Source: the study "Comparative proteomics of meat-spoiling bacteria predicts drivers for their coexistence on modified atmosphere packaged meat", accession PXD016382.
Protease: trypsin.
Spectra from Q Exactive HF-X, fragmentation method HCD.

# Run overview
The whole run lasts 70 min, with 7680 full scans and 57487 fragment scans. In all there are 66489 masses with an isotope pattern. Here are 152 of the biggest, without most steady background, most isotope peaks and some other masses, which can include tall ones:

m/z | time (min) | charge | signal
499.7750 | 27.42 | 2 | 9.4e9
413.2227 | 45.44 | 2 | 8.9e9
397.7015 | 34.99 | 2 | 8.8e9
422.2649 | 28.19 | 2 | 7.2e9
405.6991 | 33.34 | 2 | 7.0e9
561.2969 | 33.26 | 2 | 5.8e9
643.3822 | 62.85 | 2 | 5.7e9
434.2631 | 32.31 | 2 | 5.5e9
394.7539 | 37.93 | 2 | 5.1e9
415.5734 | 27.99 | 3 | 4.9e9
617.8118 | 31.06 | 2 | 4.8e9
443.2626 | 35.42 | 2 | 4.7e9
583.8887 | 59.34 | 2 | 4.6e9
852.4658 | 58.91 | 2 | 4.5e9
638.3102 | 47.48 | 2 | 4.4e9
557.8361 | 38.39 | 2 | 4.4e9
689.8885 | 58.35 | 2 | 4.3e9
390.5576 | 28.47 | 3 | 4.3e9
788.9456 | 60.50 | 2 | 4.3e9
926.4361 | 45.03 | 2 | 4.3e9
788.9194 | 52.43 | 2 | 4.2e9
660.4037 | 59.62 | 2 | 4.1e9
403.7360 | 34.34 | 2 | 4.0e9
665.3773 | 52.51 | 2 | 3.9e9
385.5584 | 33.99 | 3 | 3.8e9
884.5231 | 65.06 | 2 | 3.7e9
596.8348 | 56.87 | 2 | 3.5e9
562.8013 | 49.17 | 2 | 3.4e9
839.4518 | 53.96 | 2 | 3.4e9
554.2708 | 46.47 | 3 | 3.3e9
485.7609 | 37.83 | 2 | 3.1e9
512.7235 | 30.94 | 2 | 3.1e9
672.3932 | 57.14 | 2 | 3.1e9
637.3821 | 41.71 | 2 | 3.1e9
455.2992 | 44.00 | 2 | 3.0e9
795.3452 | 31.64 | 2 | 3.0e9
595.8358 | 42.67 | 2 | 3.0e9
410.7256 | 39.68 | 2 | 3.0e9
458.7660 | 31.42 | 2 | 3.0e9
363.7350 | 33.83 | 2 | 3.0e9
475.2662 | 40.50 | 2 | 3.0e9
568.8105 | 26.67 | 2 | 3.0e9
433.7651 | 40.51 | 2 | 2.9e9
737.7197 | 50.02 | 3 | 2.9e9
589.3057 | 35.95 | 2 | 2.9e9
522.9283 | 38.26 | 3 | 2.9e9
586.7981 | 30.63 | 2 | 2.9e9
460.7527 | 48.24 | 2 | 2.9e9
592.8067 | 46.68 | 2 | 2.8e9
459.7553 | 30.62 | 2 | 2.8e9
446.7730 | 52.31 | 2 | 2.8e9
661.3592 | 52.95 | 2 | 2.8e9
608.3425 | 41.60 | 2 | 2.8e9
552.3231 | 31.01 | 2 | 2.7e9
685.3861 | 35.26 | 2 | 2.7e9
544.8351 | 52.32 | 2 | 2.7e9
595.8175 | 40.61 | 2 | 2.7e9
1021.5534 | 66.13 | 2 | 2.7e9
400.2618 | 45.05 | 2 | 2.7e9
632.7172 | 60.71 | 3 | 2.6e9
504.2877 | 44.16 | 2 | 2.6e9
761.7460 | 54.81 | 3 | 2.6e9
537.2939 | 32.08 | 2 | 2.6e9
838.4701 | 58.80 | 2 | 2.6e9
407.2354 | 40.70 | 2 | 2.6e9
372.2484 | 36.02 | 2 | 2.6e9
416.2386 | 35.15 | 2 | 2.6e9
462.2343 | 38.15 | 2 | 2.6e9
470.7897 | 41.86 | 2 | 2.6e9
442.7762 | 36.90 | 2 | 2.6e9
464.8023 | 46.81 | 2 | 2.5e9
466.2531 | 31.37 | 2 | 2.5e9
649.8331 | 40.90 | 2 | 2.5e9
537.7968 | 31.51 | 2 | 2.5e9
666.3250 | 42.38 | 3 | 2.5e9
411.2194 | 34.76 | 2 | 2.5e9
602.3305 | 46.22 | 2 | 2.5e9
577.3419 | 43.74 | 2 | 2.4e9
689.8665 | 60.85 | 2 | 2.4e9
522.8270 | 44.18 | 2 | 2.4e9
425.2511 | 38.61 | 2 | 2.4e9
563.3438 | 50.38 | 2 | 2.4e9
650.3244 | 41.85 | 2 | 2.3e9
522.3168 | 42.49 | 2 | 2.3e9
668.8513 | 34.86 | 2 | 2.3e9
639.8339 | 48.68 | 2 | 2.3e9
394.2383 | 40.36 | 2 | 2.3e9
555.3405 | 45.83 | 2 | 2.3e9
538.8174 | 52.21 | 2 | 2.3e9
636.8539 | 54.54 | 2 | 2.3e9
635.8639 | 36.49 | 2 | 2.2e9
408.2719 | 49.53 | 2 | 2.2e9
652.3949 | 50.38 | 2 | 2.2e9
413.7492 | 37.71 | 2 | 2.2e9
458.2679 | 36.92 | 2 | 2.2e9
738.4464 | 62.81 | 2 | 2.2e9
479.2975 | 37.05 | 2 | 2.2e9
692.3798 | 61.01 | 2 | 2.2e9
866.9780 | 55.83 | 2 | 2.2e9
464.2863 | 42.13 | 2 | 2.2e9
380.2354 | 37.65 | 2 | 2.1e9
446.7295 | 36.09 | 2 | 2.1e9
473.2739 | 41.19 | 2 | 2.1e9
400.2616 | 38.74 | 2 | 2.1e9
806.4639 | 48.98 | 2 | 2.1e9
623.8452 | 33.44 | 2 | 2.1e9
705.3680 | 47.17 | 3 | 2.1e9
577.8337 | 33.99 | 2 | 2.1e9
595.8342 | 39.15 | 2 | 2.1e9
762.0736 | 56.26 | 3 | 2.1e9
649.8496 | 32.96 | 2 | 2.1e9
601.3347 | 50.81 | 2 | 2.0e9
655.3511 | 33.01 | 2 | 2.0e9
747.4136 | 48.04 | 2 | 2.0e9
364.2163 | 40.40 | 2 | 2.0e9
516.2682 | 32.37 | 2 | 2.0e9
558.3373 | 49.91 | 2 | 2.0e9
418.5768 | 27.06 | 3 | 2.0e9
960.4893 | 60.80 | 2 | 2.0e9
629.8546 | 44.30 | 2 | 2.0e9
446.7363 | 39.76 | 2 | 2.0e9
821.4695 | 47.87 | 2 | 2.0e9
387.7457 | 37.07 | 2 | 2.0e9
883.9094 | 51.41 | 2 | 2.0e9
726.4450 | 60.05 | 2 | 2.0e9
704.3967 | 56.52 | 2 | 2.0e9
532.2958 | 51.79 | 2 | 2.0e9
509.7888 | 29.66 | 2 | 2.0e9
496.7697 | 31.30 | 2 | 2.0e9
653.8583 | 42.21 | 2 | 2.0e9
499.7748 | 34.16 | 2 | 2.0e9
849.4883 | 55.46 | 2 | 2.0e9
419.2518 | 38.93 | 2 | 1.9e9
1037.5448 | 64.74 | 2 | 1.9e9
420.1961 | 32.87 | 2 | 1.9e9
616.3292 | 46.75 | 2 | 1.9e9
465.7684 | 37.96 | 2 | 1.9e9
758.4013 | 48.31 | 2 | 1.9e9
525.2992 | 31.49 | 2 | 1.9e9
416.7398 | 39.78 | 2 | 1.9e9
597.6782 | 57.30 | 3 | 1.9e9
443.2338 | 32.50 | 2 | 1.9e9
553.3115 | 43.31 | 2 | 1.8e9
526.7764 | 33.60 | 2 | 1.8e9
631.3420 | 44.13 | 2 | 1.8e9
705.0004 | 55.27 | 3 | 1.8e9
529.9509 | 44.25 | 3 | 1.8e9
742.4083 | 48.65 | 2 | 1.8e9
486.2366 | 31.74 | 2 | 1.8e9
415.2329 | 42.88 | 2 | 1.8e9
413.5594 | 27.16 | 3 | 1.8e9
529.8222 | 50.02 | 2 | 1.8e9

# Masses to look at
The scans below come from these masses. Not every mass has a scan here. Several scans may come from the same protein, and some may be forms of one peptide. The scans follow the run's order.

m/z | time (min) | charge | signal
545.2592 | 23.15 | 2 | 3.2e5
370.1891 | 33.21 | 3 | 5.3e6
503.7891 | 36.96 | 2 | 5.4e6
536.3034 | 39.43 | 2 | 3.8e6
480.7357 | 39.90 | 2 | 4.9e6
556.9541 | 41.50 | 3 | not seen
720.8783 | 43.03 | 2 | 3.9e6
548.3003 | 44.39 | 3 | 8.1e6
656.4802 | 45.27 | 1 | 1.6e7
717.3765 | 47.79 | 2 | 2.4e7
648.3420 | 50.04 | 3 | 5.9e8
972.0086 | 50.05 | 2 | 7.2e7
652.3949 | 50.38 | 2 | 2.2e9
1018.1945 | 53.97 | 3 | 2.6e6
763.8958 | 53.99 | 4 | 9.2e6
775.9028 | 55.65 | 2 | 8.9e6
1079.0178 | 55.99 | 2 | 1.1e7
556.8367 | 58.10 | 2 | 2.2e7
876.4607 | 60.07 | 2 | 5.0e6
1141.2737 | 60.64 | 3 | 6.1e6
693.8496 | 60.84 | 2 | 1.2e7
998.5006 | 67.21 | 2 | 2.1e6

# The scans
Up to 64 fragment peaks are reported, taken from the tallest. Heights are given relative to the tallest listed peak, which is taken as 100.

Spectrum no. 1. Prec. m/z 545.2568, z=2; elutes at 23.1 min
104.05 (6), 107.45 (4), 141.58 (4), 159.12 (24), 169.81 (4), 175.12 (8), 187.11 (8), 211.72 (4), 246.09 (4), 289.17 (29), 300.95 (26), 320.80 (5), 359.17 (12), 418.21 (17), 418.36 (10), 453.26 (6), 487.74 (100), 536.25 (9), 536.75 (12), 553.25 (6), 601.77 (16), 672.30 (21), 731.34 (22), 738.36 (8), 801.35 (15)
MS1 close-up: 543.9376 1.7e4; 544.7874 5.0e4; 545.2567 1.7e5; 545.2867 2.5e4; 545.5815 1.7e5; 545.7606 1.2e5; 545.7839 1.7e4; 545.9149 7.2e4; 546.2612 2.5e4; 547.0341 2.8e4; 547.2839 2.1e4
Interpretation: DSRPTDENR
Match probability: 99%
Competing matches: none close
Identified fragments: y1 at 175.12, y2 at 289.17, b3 at 359.17, y3 at 418.21, y8++ at 487.74, precursor-H2O++ at 536.25, precursor-NH3++ at 536.75, b6 at 672.30, y6 at 731.34, b7 at 801.35

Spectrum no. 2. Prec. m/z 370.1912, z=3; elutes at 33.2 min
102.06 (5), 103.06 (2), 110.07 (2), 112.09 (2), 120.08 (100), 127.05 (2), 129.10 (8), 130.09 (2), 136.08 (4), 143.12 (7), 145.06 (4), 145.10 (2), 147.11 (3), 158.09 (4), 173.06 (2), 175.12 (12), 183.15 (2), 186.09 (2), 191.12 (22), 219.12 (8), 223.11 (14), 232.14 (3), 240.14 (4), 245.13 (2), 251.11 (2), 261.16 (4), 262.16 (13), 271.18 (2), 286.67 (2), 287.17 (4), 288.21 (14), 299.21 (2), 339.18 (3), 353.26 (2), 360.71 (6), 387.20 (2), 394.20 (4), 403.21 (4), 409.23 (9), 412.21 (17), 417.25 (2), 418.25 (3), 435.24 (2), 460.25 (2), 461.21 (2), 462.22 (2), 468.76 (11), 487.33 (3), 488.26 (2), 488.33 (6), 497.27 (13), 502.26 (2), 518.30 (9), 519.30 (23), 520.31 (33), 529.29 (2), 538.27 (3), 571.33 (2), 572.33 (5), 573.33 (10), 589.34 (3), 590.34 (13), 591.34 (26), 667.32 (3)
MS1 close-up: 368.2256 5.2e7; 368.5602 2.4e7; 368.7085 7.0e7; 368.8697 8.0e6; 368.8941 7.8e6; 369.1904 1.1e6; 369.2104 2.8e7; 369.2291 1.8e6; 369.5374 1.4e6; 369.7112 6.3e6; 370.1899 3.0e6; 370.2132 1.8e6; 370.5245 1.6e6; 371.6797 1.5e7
Interpretation: DGIREEFSR
Match probability: 99%
Competing matches: none close
Identified fragments: imm E at 102.06, imm R-NH3 at 112.09, imm F at 120.08, a2 at 145.06, y1-NH3 at 158.09, b2 at 173.06, y1 at 175.12, y2-NH3 at 245.13, y2 at 262.16, y6-H2O++ at 403.21, y3 at 409.23, y6++ at 412.21, y7++ at 468.76, y8-H2O++ at 488.26, y8++ at 497.27, y4 at 538.27, y5 at 667.32

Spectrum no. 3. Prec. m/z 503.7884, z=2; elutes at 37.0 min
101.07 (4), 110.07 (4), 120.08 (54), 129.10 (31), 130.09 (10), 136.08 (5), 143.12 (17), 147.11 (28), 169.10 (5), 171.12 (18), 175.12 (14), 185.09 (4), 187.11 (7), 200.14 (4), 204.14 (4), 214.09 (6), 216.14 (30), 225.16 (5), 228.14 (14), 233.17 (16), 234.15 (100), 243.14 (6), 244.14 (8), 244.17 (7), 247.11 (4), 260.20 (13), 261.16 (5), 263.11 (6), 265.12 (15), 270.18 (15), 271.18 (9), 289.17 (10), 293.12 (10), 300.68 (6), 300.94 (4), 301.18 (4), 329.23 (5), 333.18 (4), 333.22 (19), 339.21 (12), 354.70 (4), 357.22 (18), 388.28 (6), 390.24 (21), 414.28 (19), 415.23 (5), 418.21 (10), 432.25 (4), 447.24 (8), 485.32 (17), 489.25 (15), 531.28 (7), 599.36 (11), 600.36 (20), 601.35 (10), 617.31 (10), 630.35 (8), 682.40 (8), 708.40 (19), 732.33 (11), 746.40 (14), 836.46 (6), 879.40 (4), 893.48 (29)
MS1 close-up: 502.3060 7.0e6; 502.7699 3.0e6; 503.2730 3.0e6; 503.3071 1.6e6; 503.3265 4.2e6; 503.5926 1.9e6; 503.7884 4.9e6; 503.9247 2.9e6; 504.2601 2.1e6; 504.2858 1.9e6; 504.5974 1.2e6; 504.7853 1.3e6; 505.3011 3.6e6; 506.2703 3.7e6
Interpretation: IGGAPYSTLK
Match probability: 99%
Competing matches: none close
Identified fragments: y1-H2O at 129.10, y1-NH3 at 130.09, imm Y at 136.08, a2 at 143.12, y1 at 147.11, b2 at 171.12, a3 at 200.14, b3 at 228.14, y2 at 260.20, y6++ at 354.70, y6 at 708.40, y8 at 836.46, y9 at 893.48

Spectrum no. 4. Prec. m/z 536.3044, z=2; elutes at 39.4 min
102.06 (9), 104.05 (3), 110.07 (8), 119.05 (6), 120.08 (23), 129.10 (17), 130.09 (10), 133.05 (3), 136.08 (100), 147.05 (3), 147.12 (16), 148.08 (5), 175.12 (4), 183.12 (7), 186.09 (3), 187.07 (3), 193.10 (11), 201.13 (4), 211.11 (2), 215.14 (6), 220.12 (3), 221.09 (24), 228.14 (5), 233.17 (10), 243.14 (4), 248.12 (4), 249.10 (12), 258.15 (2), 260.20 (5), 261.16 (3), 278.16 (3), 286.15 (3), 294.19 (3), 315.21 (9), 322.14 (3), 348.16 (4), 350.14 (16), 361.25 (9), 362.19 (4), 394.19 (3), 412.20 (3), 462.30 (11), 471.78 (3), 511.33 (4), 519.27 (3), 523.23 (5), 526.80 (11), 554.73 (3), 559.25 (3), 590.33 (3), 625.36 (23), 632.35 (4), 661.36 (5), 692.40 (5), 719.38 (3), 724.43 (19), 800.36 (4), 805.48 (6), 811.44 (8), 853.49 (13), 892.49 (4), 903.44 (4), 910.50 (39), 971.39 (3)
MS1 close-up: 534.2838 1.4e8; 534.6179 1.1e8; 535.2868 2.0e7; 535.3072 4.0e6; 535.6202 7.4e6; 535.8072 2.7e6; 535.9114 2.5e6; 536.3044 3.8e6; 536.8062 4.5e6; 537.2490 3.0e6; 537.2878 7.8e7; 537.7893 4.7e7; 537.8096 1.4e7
Interpretation: FLGQDPVPAK
Match probability: 50%
Competing matches: none close
Identified fragments: imm F at 120.08, y1-H2O at 129.10, y1-NH3 at 130.09, y1 at 147.12, y2-NH3 at 201.13, a2 at 233.17, b2 at 261.16, y3 at 315.21, y5 at 511.33, y8 at 811.44

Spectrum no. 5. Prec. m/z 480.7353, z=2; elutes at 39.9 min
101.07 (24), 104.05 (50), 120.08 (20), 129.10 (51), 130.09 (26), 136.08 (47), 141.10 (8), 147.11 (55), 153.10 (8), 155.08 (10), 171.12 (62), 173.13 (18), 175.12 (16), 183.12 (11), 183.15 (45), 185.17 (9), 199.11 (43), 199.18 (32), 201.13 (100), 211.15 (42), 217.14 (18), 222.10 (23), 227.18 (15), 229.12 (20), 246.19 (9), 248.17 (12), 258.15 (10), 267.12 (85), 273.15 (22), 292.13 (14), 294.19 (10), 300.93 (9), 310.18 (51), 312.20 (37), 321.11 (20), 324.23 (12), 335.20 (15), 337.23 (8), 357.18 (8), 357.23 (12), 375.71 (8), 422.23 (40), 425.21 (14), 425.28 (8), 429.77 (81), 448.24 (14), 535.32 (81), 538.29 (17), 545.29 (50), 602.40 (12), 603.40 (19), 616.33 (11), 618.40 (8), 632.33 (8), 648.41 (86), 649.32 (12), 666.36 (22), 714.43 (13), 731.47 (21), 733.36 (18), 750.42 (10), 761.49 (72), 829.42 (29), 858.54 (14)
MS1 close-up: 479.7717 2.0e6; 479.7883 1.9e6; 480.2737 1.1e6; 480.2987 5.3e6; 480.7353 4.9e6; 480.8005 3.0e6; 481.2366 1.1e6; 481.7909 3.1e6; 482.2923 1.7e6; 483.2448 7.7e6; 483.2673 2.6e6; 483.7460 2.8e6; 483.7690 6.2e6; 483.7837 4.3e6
Interpretation: MYQLDYK
Match probability: 99%
Competing matches: none close
Identified fragments: imm Q at 101.07, imm M at 104.05, y1-H2O at 129.10, y1-NH3 at 130.09, imm Y at 136.08, y1 at 147.11, a2 at 267.12, y2 at 310.18, internal QLD at 357.18, y3 at 425.21, y4 at 538.29, y5 at 666.36, y6 at 829.42
Probably co-isolated: TPLIISSTK, 2+, precursor 480.30. Ions: b2 at 199.11, y2 at 248.17, b3 at 312.20, y3 at 335.20, y4 at 422.23, b4 at 425.28, y5 at 535.32, y6 at 648.41, y7 at 761.49, y8 at 858.54

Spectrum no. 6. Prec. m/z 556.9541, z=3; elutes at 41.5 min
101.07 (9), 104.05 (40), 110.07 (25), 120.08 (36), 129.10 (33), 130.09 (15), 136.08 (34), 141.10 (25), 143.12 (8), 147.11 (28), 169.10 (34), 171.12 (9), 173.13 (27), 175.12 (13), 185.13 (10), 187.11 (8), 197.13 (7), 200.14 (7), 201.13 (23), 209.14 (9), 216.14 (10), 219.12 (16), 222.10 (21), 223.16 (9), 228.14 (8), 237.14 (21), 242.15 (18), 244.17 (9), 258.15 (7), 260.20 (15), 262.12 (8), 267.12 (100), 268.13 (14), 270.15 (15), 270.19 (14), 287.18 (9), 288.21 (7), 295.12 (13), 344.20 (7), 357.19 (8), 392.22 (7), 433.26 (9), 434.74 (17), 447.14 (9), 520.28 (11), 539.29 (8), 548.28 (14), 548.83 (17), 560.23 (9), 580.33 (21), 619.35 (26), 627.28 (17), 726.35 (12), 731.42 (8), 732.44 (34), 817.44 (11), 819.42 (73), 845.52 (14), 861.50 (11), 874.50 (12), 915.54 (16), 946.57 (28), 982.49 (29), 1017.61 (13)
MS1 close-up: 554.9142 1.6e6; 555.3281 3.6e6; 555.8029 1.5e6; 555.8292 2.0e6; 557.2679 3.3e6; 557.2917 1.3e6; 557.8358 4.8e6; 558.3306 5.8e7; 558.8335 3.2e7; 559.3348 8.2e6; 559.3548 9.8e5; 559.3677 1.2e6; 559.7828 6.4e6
Interpretation: not identified

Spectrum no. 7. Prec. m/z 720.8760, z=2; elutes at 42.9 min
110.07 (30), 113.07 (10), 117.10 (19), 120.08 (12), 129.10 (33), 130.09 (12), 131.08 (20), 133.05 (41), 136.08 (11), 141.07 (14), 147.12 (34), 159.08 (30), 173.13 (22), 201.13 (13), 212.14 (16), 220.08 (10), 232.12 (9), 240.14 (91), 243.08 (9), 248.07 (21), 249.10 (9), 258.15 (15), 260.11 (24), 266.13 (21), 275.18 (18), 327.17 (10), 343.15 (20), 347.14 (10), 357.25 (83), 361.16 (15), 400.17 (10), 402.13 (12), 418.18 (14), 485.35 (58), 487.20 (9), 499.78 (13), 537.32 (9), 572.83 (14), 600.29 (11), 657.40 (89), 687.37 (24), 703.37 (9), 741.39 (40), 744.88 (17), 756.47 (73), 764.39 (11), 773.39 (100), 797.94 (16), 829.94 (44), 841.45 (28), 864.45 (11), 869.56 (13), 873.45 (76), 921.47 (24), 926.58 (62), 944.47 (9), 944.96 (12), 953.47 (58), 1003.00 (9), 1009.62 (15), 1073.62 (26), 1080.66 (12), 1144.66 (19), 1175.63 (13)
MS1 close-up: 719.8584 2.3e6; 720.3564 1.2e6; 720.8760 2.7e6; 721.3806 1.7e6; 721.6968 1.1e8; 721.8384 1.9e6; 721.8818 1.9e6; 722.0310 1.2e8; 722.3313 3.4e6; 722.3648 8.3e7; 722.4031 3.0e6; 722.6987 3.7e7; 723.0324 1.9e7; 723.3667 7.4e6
Interpretation: no reliable match

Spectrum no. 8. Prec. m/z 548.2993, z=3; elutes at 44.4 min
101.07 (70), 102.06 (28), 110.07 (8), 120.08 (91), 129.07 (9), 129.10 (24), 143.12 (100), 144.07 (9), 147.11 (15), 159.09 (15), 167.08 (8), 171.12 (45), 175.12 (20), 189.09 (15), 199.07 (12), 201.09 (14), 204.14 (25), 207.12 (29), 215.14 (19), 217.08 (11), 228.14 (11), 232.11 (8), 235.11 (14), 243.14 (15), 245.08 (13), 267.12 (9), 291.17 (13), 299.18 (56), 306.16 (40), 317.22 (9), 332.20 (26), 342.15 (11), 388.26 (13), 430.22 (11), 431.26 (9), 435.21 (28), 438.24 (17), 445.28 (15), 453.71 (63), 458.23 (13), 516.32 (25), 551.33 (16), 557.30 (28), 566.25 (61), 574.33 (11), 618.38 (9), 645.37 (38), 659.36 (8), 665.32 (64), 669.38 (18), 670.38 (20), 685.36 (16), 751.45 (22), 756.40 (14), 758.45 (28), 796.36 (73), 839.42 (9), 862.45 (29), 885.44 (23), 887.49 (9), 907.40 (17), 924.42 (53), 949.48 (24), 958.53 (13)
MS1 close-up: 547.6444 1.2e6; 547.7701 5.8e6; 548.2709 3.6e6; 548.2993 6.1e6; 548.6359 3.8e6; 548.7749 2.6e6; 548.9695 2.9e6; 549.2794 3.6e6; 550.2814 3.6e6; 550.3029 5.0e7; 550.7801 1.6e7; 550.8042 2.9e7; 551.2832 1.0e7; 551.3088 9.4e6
Interpretation: KAEEVQAEIEALGQK
Match probability: 99%
Competing matches: none close
Identified fragments: imm Q at 101.07, imm E at 102.06, y1-H2O at 129.10, y1 at 147.11, y3 at 332.20, y4 at 445.28, b4 at 458.23, y5 at 516.32, b5 at 557.30, y6 at 645.37, b6 at 685.36, b7 at 756.40, y7 at 758.45, b8 at 885.44, y8 at 887.49, y9 at 958.53
Probably co-isolated: AVQMVMEMR, 2+, precursor 547.77. Ions: b2 at 171.12, y1 at 175.12, b3 at 299.18, y2 at 306.16, b4 at 430.22, y3 at 435.21, y4 at 566.25, y5 at 665.32, y6 at 796.36, y7 at 924.42

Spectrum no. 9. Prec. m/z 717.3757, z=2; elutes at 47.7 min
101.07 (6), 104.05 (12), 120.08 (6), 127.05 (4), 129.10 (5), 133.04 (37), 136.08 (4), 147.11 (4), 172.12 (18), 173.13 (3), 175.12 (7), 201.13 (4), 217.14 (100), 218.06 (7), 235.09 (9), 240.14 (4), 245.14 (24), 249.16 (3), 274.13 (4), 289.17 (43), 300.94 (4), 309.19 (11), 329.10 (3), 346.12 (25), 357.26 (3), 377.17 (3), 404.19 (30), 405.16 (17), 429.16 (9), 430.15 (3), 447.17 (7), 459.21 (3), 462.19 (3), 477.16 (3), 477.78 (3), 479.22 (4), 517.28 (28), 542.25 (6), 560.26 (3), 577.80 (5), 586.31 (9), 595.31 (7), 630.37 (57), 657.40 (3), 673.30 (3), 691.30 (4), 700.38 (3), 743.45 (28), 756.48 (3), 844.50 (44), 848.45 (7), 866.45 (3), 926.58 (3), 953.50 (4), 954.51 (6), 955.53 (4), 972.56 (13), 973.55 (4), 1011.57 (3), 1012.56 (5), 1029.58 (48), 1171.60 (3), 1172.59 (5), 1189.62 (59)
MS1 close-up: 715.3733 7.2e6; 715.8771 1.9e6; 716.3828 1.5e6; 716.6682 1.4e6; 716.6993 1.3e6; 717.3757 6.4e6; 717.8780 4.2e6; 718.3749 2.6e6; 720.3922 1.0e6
Interpretation: MIC[Carbamidomethyl]GQTILIDGGR
Match probability: 99%
Competing matches: none close
Identified fragments: imm Q at 101.07, imm M at 104.05, imm C(cam) at 133.04, y1 at 175.12, a2 at 217.14, internal C[Carbamidomethyl]G at 218.06, b2 at 245.14, internal IC[Carbamidomethyl] at 274.13, y3 at 289.17, internal C[Carbamidomethyl]GQ at 346.12, a3 at 377.17, y4 at 404.19, b3 at 405.16, internal C[Carbamidomethyl]GQT at 447.17, internal IC[Carbamidomethyl]GQ at 459.21, b4 at 462.19, y9-H2O++ at 477.78, y5 at 517.28, y11-H2O++ at 586.31, y11++ at 595.31, y6 at 630.37, b6 at 691.30, y7 at 743.45, y8 at 844.50, y9-NH3 at 955.53, y9 at 972.56, y10-H2O at 1011.57, y10-NH3 at 1012.56, y10 at 1029.58, y11-H2O at 1171.60, y11-NH3 at 1172.59, y11 at 1189.62
Probably co-isolated: GTVC[Carbamidomethyl]SLGDNDAMGLVGDKPLK, 3+, precursor 716.36. Ions: y1 at 147.11, y3 at 357.26, y6 at 657.40, y7 at 756.48, y9 at 926.58

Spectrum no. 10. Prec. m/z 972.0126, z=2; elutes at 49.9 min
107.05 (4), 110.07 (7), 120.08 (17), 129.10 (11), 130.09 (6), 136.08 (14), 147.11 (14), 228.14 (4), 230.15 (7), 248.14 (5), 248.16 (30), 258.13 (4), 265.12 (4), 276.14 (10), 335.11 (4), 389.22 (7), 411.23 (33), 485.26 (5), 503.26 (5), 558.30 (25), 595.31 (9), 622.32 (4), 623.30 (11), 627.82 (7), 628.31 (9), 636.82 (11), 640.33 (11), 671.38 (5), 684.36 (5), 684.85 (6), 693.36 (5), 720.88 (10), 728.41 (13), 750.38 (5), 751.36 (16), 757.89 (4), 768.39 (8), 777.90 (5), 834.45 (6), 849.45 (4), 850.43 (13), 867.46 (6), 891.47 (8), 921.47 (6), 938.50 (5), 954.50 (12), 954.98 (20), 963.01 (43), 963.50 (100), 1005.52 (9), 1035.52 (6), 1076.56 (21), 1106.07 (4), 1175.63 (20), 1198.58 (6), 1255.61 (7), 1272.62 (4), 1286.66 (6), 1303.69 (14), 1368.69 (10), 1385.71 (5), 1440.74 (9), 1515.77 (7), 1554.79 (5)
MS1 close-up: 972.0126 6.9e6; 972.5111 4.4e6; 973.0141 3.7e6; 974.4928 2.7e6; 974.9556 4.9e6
Interpretation: QFLNHQVANYGLFYTK
Match probability: 99%
Competing matches: none close
Identified fragments: imm H at 110.07, imm F at 120.08, y1-H2O at 129.10, y1-NH3 at 130.09, imm Y at 136.08, y1 at 147.11, internal LN at 228.14, y2-H2O at 230.15, a2 at 248.14, y2 at 248.16, b2-H2O at 258.13, internal YT at 265.12, b2 at 276.14, b3 at 389.22, y3 at 411.23, b4-H2O at 485.26, y4 at 558.30, b5-H2O at 622.32, b5-NH3 at 623.30, b11-H2O++ at 627.82, b11-NH3++ at 628.31, b11++ at 636.82, b5 at 640.33, y5 at 671.38, b12-H2O++ at 684.36, b12-NH3++ at 684.85, b12++ at 693.36, y12++ at 720.88, y6 at 728.41, b6-H2O at 750.38, b6-NH3 at 751.36, b13-H2O++ at 757.89, b6 at 768.39, y13++ at 777.90, y14++ at 834.45, b7-H2O at 849.45, b7-NH3 at 850.43, b7 at 867.46, y7 at 891.47, b8-NH3 at 921.47, b8 at 938.50, precursor-H2O++ at 963.01, precursor-NH3++ at 963.50, y8 at 1005.52, b9-NH3 at 1035.52, y9 at 1076.56, y10 at 1175.63, b10-NH3 at 1198.58, b11-NH3 at 1255.61, y11-NH3 at 1286.66, y11 at 1303.69, b12-NH3 at 1368.69, b12 at 1385.71, y12 at 1440.74, b13-NH3 at 1515.77, y13 at 1554.79

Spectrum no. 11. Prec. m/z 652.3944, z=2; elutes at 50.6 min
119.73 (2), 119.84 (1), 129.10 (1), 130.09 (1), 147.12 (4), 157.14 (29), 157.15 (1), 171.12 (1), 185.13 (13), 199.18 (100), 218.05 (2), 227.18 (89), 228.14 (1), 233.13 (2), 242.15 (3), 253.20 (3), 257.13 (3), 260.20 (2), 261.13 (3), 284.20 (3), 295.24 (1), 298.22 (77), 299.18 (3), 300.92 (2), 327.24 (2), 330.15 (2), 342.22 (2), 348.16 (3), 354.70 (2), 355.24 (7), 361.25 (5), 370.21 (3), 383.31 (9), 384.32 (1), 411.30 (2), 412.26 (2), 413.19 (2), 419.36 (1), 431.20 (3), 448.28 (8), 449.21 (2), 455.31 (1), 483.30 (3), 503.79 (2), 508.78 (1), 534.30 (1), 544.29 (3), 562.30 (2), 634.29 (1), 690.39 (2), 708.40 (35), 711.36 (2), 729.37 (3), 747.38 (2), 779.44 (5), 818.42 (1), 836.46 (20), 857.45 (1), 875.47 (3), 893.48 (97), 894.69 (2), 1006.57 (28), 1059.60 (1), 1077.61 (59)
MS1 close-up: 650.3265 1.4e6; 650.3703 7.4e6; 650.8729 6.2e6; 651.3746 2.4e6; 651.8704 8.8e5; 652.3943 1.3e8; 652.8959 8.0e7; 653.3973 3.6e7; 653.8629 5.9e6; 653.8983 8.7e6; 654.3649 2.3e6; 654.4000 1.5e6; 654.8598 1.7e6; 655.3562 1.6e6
Compared with scan 3, this peptide measures about 297.21 Da heavier. Recurring here: that scan's y1, y2, y6, y6++, y8 and y9.
Interpretation: LIAIGGAPYSTLK
Match probability: 99%
Competing matches: none close
Identified fragments: y1-H2O at 129.10, y1-NH3 at 130.09, y1 at 147.12, internal IA-CO at 157.14, internal IG at 171.12, internal IA at 185.13, a2 at 199.18, b2 at 227.18, internal IGG at 228.14, internal PY-CO at 233.13, internal AIG at 242.15, y2 at 260.20, internal PY at 261.13, b3 at 298.22, internal AIGG at 299.18, internal PYS-H2O at 330.15, internal PYS at 348.16, y6++ at 354.70, internal IAIG at 355.24, y3 at 361.25, a4 at 383.31, b4 at 411.30, y4 at 448.28, internal PYST at 449.21, y10++ at 503.79, internal PYSTL at 562.30, y6-H2O at 690.39, y6 at 708.40, y7 at 779.44, y8 at 836.46, y9-H2O at 875.47, y9 at 893.48, y10 at 1006.57, y11-H2O at 1059.60, y11 at 1077.61

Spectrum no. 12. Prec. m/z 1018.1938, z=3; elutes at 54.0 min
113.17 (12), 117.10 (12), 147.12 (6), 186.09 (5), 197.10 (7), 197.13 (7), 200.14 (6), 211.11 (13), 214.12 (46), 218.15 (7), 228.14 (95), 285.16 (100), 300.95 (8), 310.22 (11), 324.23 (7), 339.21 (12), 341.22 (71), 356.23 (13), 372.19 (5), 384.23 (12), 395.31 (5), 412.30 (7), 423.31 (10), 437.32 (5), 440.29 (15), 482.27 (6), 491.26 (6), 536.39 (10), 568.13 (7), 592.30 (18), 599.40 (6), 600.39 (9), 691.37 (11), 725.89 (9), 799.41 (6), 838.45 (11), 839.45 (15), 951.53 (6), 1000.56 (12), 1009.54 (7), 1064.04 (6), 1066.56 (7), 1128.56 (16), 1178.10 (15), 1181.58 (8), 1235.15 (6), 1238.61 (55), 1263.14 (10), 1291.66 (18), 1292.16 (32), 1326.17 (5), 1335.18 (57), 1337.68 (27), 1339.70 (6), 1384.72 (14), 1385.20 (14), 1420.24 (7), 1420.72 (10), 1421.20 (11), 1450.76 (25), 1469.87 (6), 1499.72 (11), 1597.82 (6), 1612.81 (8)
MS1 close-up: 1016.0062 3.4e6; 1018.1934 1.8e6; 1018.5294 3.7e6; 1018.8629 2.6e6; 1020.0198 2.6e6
Interpretation: VNAVSGGLVETEALDHFPNREELLEDAK
Match probability: 90%
Competing matches: none close
Identified fragments: y1 at 147.12, b2-NH3 at 197.10, y2-H2O at 200.14, b2 at 214.12, y2 at 218.15, internal GGL at 228.14, b3 at 285.16, a4 at 356.23, internal NAVS at 372.19, b4 at 384.23, y13++ at 799.41, b11-H2O at 1009.54, y18++ at 1064.04, y19++ at 1128.56, y20++ at 1178.10, y22++ at 1263.14, y23++ at 1291.66, y23++ isotope at 1292.16, y24-H2O++ at 1326.17, y24++ at 1335.18, y25++ at 1384.72, y26++ at 1420.24, y13 at 1597.82

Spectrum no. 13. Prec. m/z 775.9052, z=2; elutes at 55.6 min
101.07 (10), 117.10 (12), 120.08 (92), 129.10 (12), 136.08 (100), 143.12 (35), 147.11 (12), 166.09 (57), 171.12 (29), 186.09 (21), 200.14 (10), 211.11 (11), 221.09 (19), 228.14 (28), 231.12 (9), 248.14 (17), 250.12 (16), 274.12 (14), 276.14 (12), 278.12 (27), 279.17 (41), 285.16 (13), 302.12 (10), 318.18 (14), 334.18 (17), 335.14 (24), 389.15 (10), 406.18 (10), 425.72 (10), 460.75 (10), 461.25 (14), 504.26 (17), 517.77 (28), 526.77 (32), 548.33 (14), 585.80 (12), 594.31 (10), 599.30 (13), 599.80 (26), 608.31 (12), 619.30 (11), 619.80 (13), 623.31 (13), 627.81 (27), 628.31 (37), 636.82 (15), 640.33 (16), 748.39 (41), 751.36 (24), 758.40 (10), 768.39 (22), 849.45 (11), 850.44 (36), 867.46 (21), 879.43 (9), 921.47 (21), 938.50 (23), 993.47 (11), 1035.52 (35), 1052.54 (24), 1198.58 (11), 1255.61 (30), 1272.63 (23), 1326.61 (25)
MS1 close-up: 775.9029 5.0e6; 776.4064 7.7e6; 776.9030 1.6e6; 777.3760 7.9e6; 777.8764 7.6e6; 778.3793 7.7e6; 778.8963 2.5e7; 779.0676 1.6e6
Relative to scan 10, the neutral mass is about 392.21 Da lighter. The peaks in common include scan 10's b2, b5, b6, b7, b8 and b11++. Moved by the same mass: scan 10's y4 to 166.09 (y1 here), y5 to 279.17 (y2 here).
Interpretation: QFLNHQVANYGLF
Match probability: 99%
Competing matches: none close
Identified fragments: a1 at 101.07, imm F at 120.08, imm Y at 136.08, internal VA-CO at 143.12, y1 at 166.09, internal VA at 171.12, internal AN at 186.09, internal LN-CO at 200.14, internal YG at 221.09, internal LN at 228.14, a2 at 248.14, internal NY-CO at 250.12, b2 at 276.14, internal NY at 278.12, y2 at 279.17, internal VAN at 285.16, internal YGL at 334.18, internal NYG at 335.14, internal ANYG at 406.18, b7-NH3++ at 425.72, b8-H2O++ at 460.75, b9-H2O++ at 517.77, b9++ at 526.77, b10-H2O++ at 599.30, b10-NH3++ at 599.80, b10++ at 608.31, b5-NH3 at 623.31, b11-H2O++ at 627.81, b11-NH3++ at 628.31, b11++ at 636.82, b5 at 640.33, b6-NH3 at 751.36, b6 at 768.39, b7-H2O at 849.45, b7-NH3 at 850.44, b7 at 867.46, b8-NH3 at 921.47, b8 at 938.50, b9-NH3 at 1035.52, b9 at 1052.54, b10-NH3 at 1198.58, b11-NH3 at 1255.61, b11 at 1272.63

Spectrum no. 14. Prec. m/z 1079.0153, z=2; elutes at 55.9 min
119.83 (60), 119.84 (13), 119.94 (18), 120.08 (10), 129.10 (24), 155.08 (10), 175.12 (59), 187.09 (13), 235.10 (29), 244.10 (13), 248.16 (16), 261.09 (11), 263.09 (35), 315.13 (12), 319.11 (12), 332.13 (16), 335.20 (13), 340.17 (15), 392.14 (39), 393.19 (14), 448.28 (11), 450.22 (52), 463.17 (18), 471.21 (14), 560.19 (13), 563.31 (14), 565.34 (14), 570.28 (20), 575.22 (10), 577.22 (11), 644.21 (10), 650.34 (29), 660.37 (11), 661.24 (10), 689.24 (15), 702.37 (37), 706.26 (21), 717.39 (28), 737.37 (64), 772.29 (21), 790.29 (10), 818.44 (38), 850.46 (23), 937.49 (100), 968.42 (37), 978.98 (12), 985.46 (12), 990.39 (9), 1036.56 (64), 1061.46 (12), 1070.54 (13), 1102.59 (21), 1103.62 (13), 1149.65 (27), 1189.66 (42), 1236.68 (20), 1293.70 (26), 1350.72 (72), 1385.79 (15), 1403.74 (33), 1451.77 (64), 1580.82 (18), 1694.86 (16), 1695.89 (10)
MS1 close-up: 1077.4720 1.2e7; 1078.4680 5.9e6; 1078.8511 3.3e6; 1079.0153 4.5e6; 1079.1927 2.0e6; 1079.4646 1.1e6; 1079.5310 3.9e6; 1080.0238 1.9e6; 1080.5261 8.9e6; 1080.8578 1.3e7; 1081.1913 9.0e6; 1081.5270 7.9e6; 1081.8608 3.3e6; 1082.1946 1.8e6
Interpretation: MMEANETGGSIVSLSSLGSMR
Match probability: 99%
Competing matches: none close
Identified fragments: y1 at 175.12, a2 at 235.10, internal NE at 244.10, internal ME at 261.09, b2 at 263.09, internal EAN at 315.13, internal MEA at 332.13, b3 at 392.14, y3 at 393.19, y4 at 450.22, b4 at 463.17, b5-NH3 at 560.19, y5 at 563.31, b5 at 577.22, y6 at 650.34, b6-NH3 at 689.24, b6 at 706.26, y15-H2O++ at 717.39, y7 at 737.37, b7-NH3 at 790.29, y8 at 850.46, y9 at 937.49, b10-H2O at 990.39, y10 at 1036.56, y11 at 1149.65, y12 at 1236.68, y13 at 1293.70, y14 at 1350.72, y15 at 1451.77, y16 at 1580.82, y17 at 1694.86

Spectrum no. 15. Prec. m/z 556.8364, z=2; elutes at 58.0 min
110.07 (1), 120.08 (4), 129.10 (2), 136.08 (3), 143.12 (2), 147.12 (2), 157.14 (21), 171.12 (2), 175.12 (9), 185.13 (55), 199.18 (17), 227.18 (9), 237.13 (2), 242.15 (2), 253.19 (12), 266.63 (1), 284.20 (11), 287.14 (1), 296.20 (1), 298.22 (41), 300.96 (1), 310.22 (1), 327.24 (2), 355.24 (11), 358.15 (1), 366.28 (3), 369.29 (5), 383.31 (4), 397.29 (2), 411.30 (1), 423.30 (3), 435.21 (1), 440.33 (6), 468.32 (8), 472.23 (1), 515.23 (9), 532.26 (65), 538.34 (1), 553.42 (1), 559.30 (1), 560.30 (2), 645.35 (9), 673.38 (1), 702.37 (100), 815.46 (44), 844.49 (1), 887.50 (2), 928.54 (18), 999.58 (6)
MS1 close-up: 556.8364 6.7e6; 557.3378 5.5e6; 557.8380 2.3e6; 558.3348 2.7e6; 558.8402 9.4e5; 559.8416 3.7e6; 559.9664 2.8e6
Interpretation: LALLGIPMER
Match probability: 99%
Competing matches: none close
Identified fragments: internal LG-CO at 143.12, a2 at 157.14, internal LG at 171.12, y1 at 175.12, b2 at 185.13, internal LL-CO at 199.18, internal LL at 227.18, internal LLG at 284.20, y2-NH3 at 287.14, b3 at 298.22, internal ALLG at 355.24, internal PME at 358.15, a4 at 383.31, internal LLGI at 397.29, b4 at 411.30, y3 at 435.21, a5 at 440.33, b5 at 468.32, y4-NH3 at 515.23, y4 at 532.26, y5 at 645.35, y6 at 702.37, y7 at 815.46, y8 at 928.54, y9 at 999.58

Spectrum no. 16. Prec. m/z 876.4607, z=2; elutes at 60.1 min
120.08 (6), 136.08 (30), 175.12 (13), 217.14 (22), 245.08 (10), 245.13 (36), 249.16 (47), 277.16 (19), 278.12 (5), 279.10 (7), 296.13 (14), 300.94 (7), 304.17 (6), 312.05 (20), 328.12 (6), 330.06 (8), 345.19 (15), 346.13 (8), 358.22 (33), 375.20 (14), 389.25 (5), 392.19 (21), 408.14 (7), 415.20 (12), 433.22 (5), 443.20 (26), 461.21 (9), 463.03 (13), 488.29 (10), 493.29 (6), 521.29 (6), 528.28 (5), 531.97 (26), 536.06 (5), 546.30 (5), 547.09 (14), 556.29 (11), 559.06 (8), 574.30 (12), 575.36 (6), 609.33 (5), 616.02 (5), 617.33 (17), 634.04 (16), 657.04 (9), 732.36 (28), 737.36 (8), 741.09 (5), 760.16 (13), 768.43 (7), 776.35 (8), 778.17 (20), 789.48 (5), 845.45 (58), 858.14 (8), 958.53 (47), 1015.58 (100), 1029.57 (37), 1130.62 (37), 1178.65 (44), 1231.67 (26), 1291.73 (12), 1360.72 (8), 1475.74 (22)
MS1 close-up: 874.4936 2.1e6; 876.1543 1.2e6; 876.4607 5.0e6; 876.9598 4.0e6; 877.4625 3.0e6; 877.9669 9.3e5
Interpretation: LYDETTAILDEIAER
Match probability: 90%
Competing matches: none close
Identified fragments: imm Y at 136.08, y1 at 175.12, internal DE at 245.08, a2 at 249.16, b2 at 277.16, internal YD at 279.10, y2 at 304.17, internal DET-H2O at 328.12, internal DET at 346.13, y3 at 375.20, b3 at 392.19, internal YDE at 408.14, y4 at 488.29, y5 at 617.33, y6 at 732.36, b7-H2O at 776.35, y7 at 845.45, y8 at 958.53, y9 at 1029.57, y10 at 1130.62, y11 at 1231.67, y12 at 1360.72, y13 at 1475.74

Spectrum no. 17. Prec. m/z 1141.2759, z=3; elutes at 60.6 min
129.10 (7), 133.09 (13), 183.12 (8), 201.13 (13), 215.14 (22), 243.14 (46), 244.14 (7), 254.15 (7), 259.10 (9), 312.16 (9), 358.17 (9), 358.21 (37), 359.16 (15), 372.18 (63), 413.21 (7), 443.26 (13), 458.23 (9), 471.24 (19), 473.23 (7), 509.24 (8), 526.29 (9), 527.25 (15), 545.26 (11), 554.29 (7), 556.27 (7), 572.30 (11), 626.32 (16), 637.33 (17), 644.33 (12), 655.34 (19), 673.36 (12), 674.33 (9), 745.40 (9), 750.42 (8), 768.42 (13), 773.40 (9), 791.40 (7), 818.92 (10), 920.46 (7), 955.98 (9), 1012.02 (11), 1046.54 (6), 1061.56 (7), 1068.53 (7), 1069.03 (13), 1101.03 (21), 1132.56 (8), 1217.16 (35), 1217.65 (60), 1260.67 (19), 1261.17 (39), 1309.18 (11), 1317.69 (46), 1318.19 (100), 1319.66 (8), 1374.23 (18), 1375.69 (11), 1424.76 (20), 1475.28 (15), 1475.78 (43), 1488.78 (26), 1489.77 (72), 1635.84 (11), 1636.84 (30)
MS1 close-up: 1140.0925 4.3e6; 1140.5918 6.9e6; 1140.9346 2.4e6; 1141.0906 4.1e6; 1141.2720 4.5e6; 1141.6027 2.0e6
Interpretation: LEEVTTINSPTLVIAGENDVFRPETFSELAK at M+2
Match probability: 90%
Competing matches: none close
Identified fragments: y1-H2O at 129.10, y2-NH3 at 201.13, a2 at 215.14, b2 at 243.14, internal EEV at 358.17, b3 at 372.18, y4-NH3 at 443.26, b5-H2O at 554.29, b5 at 572.30, b6-H2O at 655.34, b7-H2O at 768.42, y18++ at 1012.02, y19++ at 1061.56, y22++ at 1217.16, y22++ isotope at 1217.65, y23++ at 1260.67, y23++ isotope at 1261.17, y24-NH3++ at 1309.18, y24++ at 1317.69, y24++ isotope at 1318.19, y25++ at 1374.23, y26++ at 1424.76, y27++ at 1475.28, y27++ isotope at 1475.78

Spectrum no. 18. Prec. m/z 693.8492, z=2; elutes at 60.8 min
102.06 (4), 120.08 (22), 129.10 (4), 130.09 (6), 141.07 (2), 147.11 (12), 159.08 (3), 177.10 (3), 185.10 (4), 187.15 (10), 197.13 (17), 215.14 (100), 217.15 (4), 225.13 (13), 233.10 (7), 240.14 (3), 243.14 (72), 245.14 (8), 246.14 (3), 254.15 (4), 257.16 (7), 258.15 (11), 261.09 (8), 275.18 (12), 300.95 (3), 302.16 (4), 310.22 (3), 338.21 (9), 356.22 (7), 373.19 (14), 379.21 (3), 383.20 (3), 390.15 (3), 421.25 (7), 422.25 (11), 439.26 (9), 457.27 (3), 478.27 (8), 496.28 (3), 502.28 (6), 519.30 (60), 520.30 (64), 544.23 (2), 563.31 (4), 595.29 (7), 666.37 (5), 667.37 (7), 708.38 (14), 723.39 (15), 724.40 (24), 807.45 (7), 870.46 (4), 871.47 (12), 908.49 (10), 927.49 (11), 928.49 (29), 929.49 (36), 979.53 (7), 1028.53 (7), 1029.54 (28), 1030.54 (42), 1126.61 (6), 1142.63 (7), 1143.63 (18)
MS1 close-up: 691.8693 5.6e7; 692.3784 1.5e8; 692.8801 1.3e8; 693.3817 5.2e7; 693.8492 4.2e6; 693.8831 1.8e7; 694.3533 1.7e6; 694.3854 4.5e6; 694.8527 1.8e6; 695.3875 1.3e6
Interpretation: EMFATVLSEFGR
Match probability: 90%
Competing matches: none close
Identified fragments: a1 at 102.06, imm F at 120.08, a2 at 233.10, b2 at 261.09, y3 at 379.21, b3-H2O at 390.15, y5 at 595.29, y6 at 708.38, y7 at 807.45, y8 at 908.49, y9 at 979.53, y10 at 1126.61
Probably co-isolated: ELLTGFGFPFQK, 2+, precursor 692.38. Ions: y1 at 147.11, b2 at 243.14, y2 at 275.18, b3 at 356.22, b4 at 457.27, y4 at 519.30, y5 at 666.37, y6 at 723.39, y7 at 870.46, y8 at 927.49, y9 at 1028.53

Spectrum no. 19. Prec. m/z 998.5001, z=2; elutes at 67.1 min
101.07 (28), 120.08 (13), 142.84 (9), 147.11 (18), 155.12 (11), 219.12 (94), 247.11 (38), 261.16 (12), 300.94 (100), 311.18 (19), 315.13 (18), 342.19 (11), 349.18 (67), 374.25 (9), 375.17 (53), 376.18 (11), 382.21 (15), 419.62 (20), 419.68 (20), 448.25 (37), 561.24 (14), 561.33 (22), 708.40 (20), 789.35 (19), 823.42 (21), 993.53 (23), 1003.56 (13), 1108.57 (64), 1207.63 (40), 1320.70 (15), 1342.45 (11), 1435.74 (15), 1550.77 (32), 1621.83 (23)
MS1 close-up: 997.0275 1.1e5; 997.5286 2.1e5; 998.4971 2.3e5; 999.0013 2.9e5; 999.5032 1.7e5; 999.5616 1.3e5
Interpretation: M[Oxidation]VQADDLVDAVDFLVSDK
Match probability: 99%
Competing matches: none close
Identified fragments: imm Q at 101.07, imm F at 120.08, y1 at 147.11, a2 at 219.12, b2 at 247.11, internal FL at 261.16, b3-CH4SO at 311.18, internal QAD at 315.13, y3 at 349.18, b3 at 375.17, b4-CH4SO at 382.21, y4 at 448.25, b5 at 561.24, y5 at 561.33, y6 at 708.40, b7 at 789.35, y7 at 823.42, y9 at 993.53, y10 at 1108.57, y11 at 1207.63, y12 at 1320.70, y13 at 1435.74, y14 at 1550.77, y15 at 1621.83

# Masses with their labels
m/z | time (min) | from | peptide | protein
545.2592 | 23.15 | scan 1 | DSRPTDENR | nrdR
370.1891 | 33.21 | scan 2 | DGIREEFSR | nrdR
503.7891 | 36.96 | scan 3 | IGGAPYSTLK | dps
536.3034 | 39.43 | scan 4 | FLGQDPVPAK (uncertain) | dps, if the peptide is right
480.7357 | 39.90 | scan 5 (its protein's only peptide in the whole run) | MYQLDYK | ytrA (rests on one peptide)
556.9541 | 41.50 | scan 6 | not assigned | -
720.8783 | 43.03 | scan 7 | not assigned | -
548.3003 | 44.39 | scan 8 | KAEEVQAEIEALGQK | Enoyl-[acyl-carrier-protein] reductase FabL (A0A1D2KIT2)
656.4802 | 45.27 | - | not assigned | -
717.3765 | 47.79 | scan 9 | MIC[Carbamidomethyl]GQTILIDGGR | Enoyl-[acyl-carrier-protein] reductase FabL (A0A1D2KIT2)
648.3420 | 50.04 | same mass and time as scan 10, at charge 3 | QFLNHQVANYGLFYTK | dps
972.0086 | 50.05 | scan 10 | QFLNHQVANYGLFYTK | dps
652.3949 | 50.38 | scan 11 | LIAIGGAPYSTLK | dps
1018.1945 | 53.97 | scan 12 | VNAVSGGLVETEALDHFPNREELLEDAK | Enoyl-[acyl-carrier-protein] reductase FabL (A0A1D2KIT2)
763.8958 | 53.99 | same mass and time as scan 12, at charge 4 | VNAVSGGLVETEALDHFPNREELLEDAK | Enoyl-[acyl-carrier-protein] reductase FabL (A0A1D2KIT2)
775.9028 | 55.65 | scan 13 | QFLNHQVANYGLF | dps
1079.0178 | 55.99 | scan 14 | MMEANETGGSIVSLSSLGSMR | Enoyl-[acyl-carrier-protein] reductase FabL (A0A1D2KIT2)
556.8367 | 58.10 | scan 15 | LALLGIPMER | Alpha/beta hydrolase (A0A1D2LP73)
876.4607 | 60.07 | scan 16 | LYDETTAILDEIAER | dps
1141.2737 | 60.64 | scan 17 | LEEVTTINSPTLVIAGENDVFRPETFSELAK at M+2 | Alpha/beta hydrolase (A0A1D2LP73)
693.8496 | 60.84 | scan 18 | EMFATVLSEFGR | Enoyl-[acyl-carrier-protein] reductase FabL (A0A1D2KIT2)
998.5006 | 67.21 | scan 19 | M[Oxidation]VQADDLVDAVDFLVSDK | Enoyl-[acyl-carrier-protein] reductase FabL (A0A1D2KIT2)

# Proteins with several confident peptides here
- Scans 1 and 2: 2 peptides of Transcriptional repressor NrdR (nrdR, A0A1D2JZX9). These scans cover residues 15-23 and 55-63 of its 152 residues.
- Scans 3, 10, 11, 13 and 16: 5 peptides of DNA protection during starvation protein (dps, A0A2X0QGW3). These scans cover residues 11-26 and 49-76 of its 159 residues. Scan 4 may belong here too.
- Scans 8, 9, 12, 14, 18 and 19: 6 peptides of Enoyl-[acyl-carrier-protein] reductase FabL (CNY62_10305, A0A1D2KIT2). These scans cover residues 39-53, 69-80, 125-145, 178-205, 213-230 and 233-245 of its 250 residues.
- Scans 15 and 17: 2 peptides of Alpha/beta hydrolase (CNY62_02330, A0A1D2LP73). These scans cover residues 100-109 and 153-183 of its 217 residues.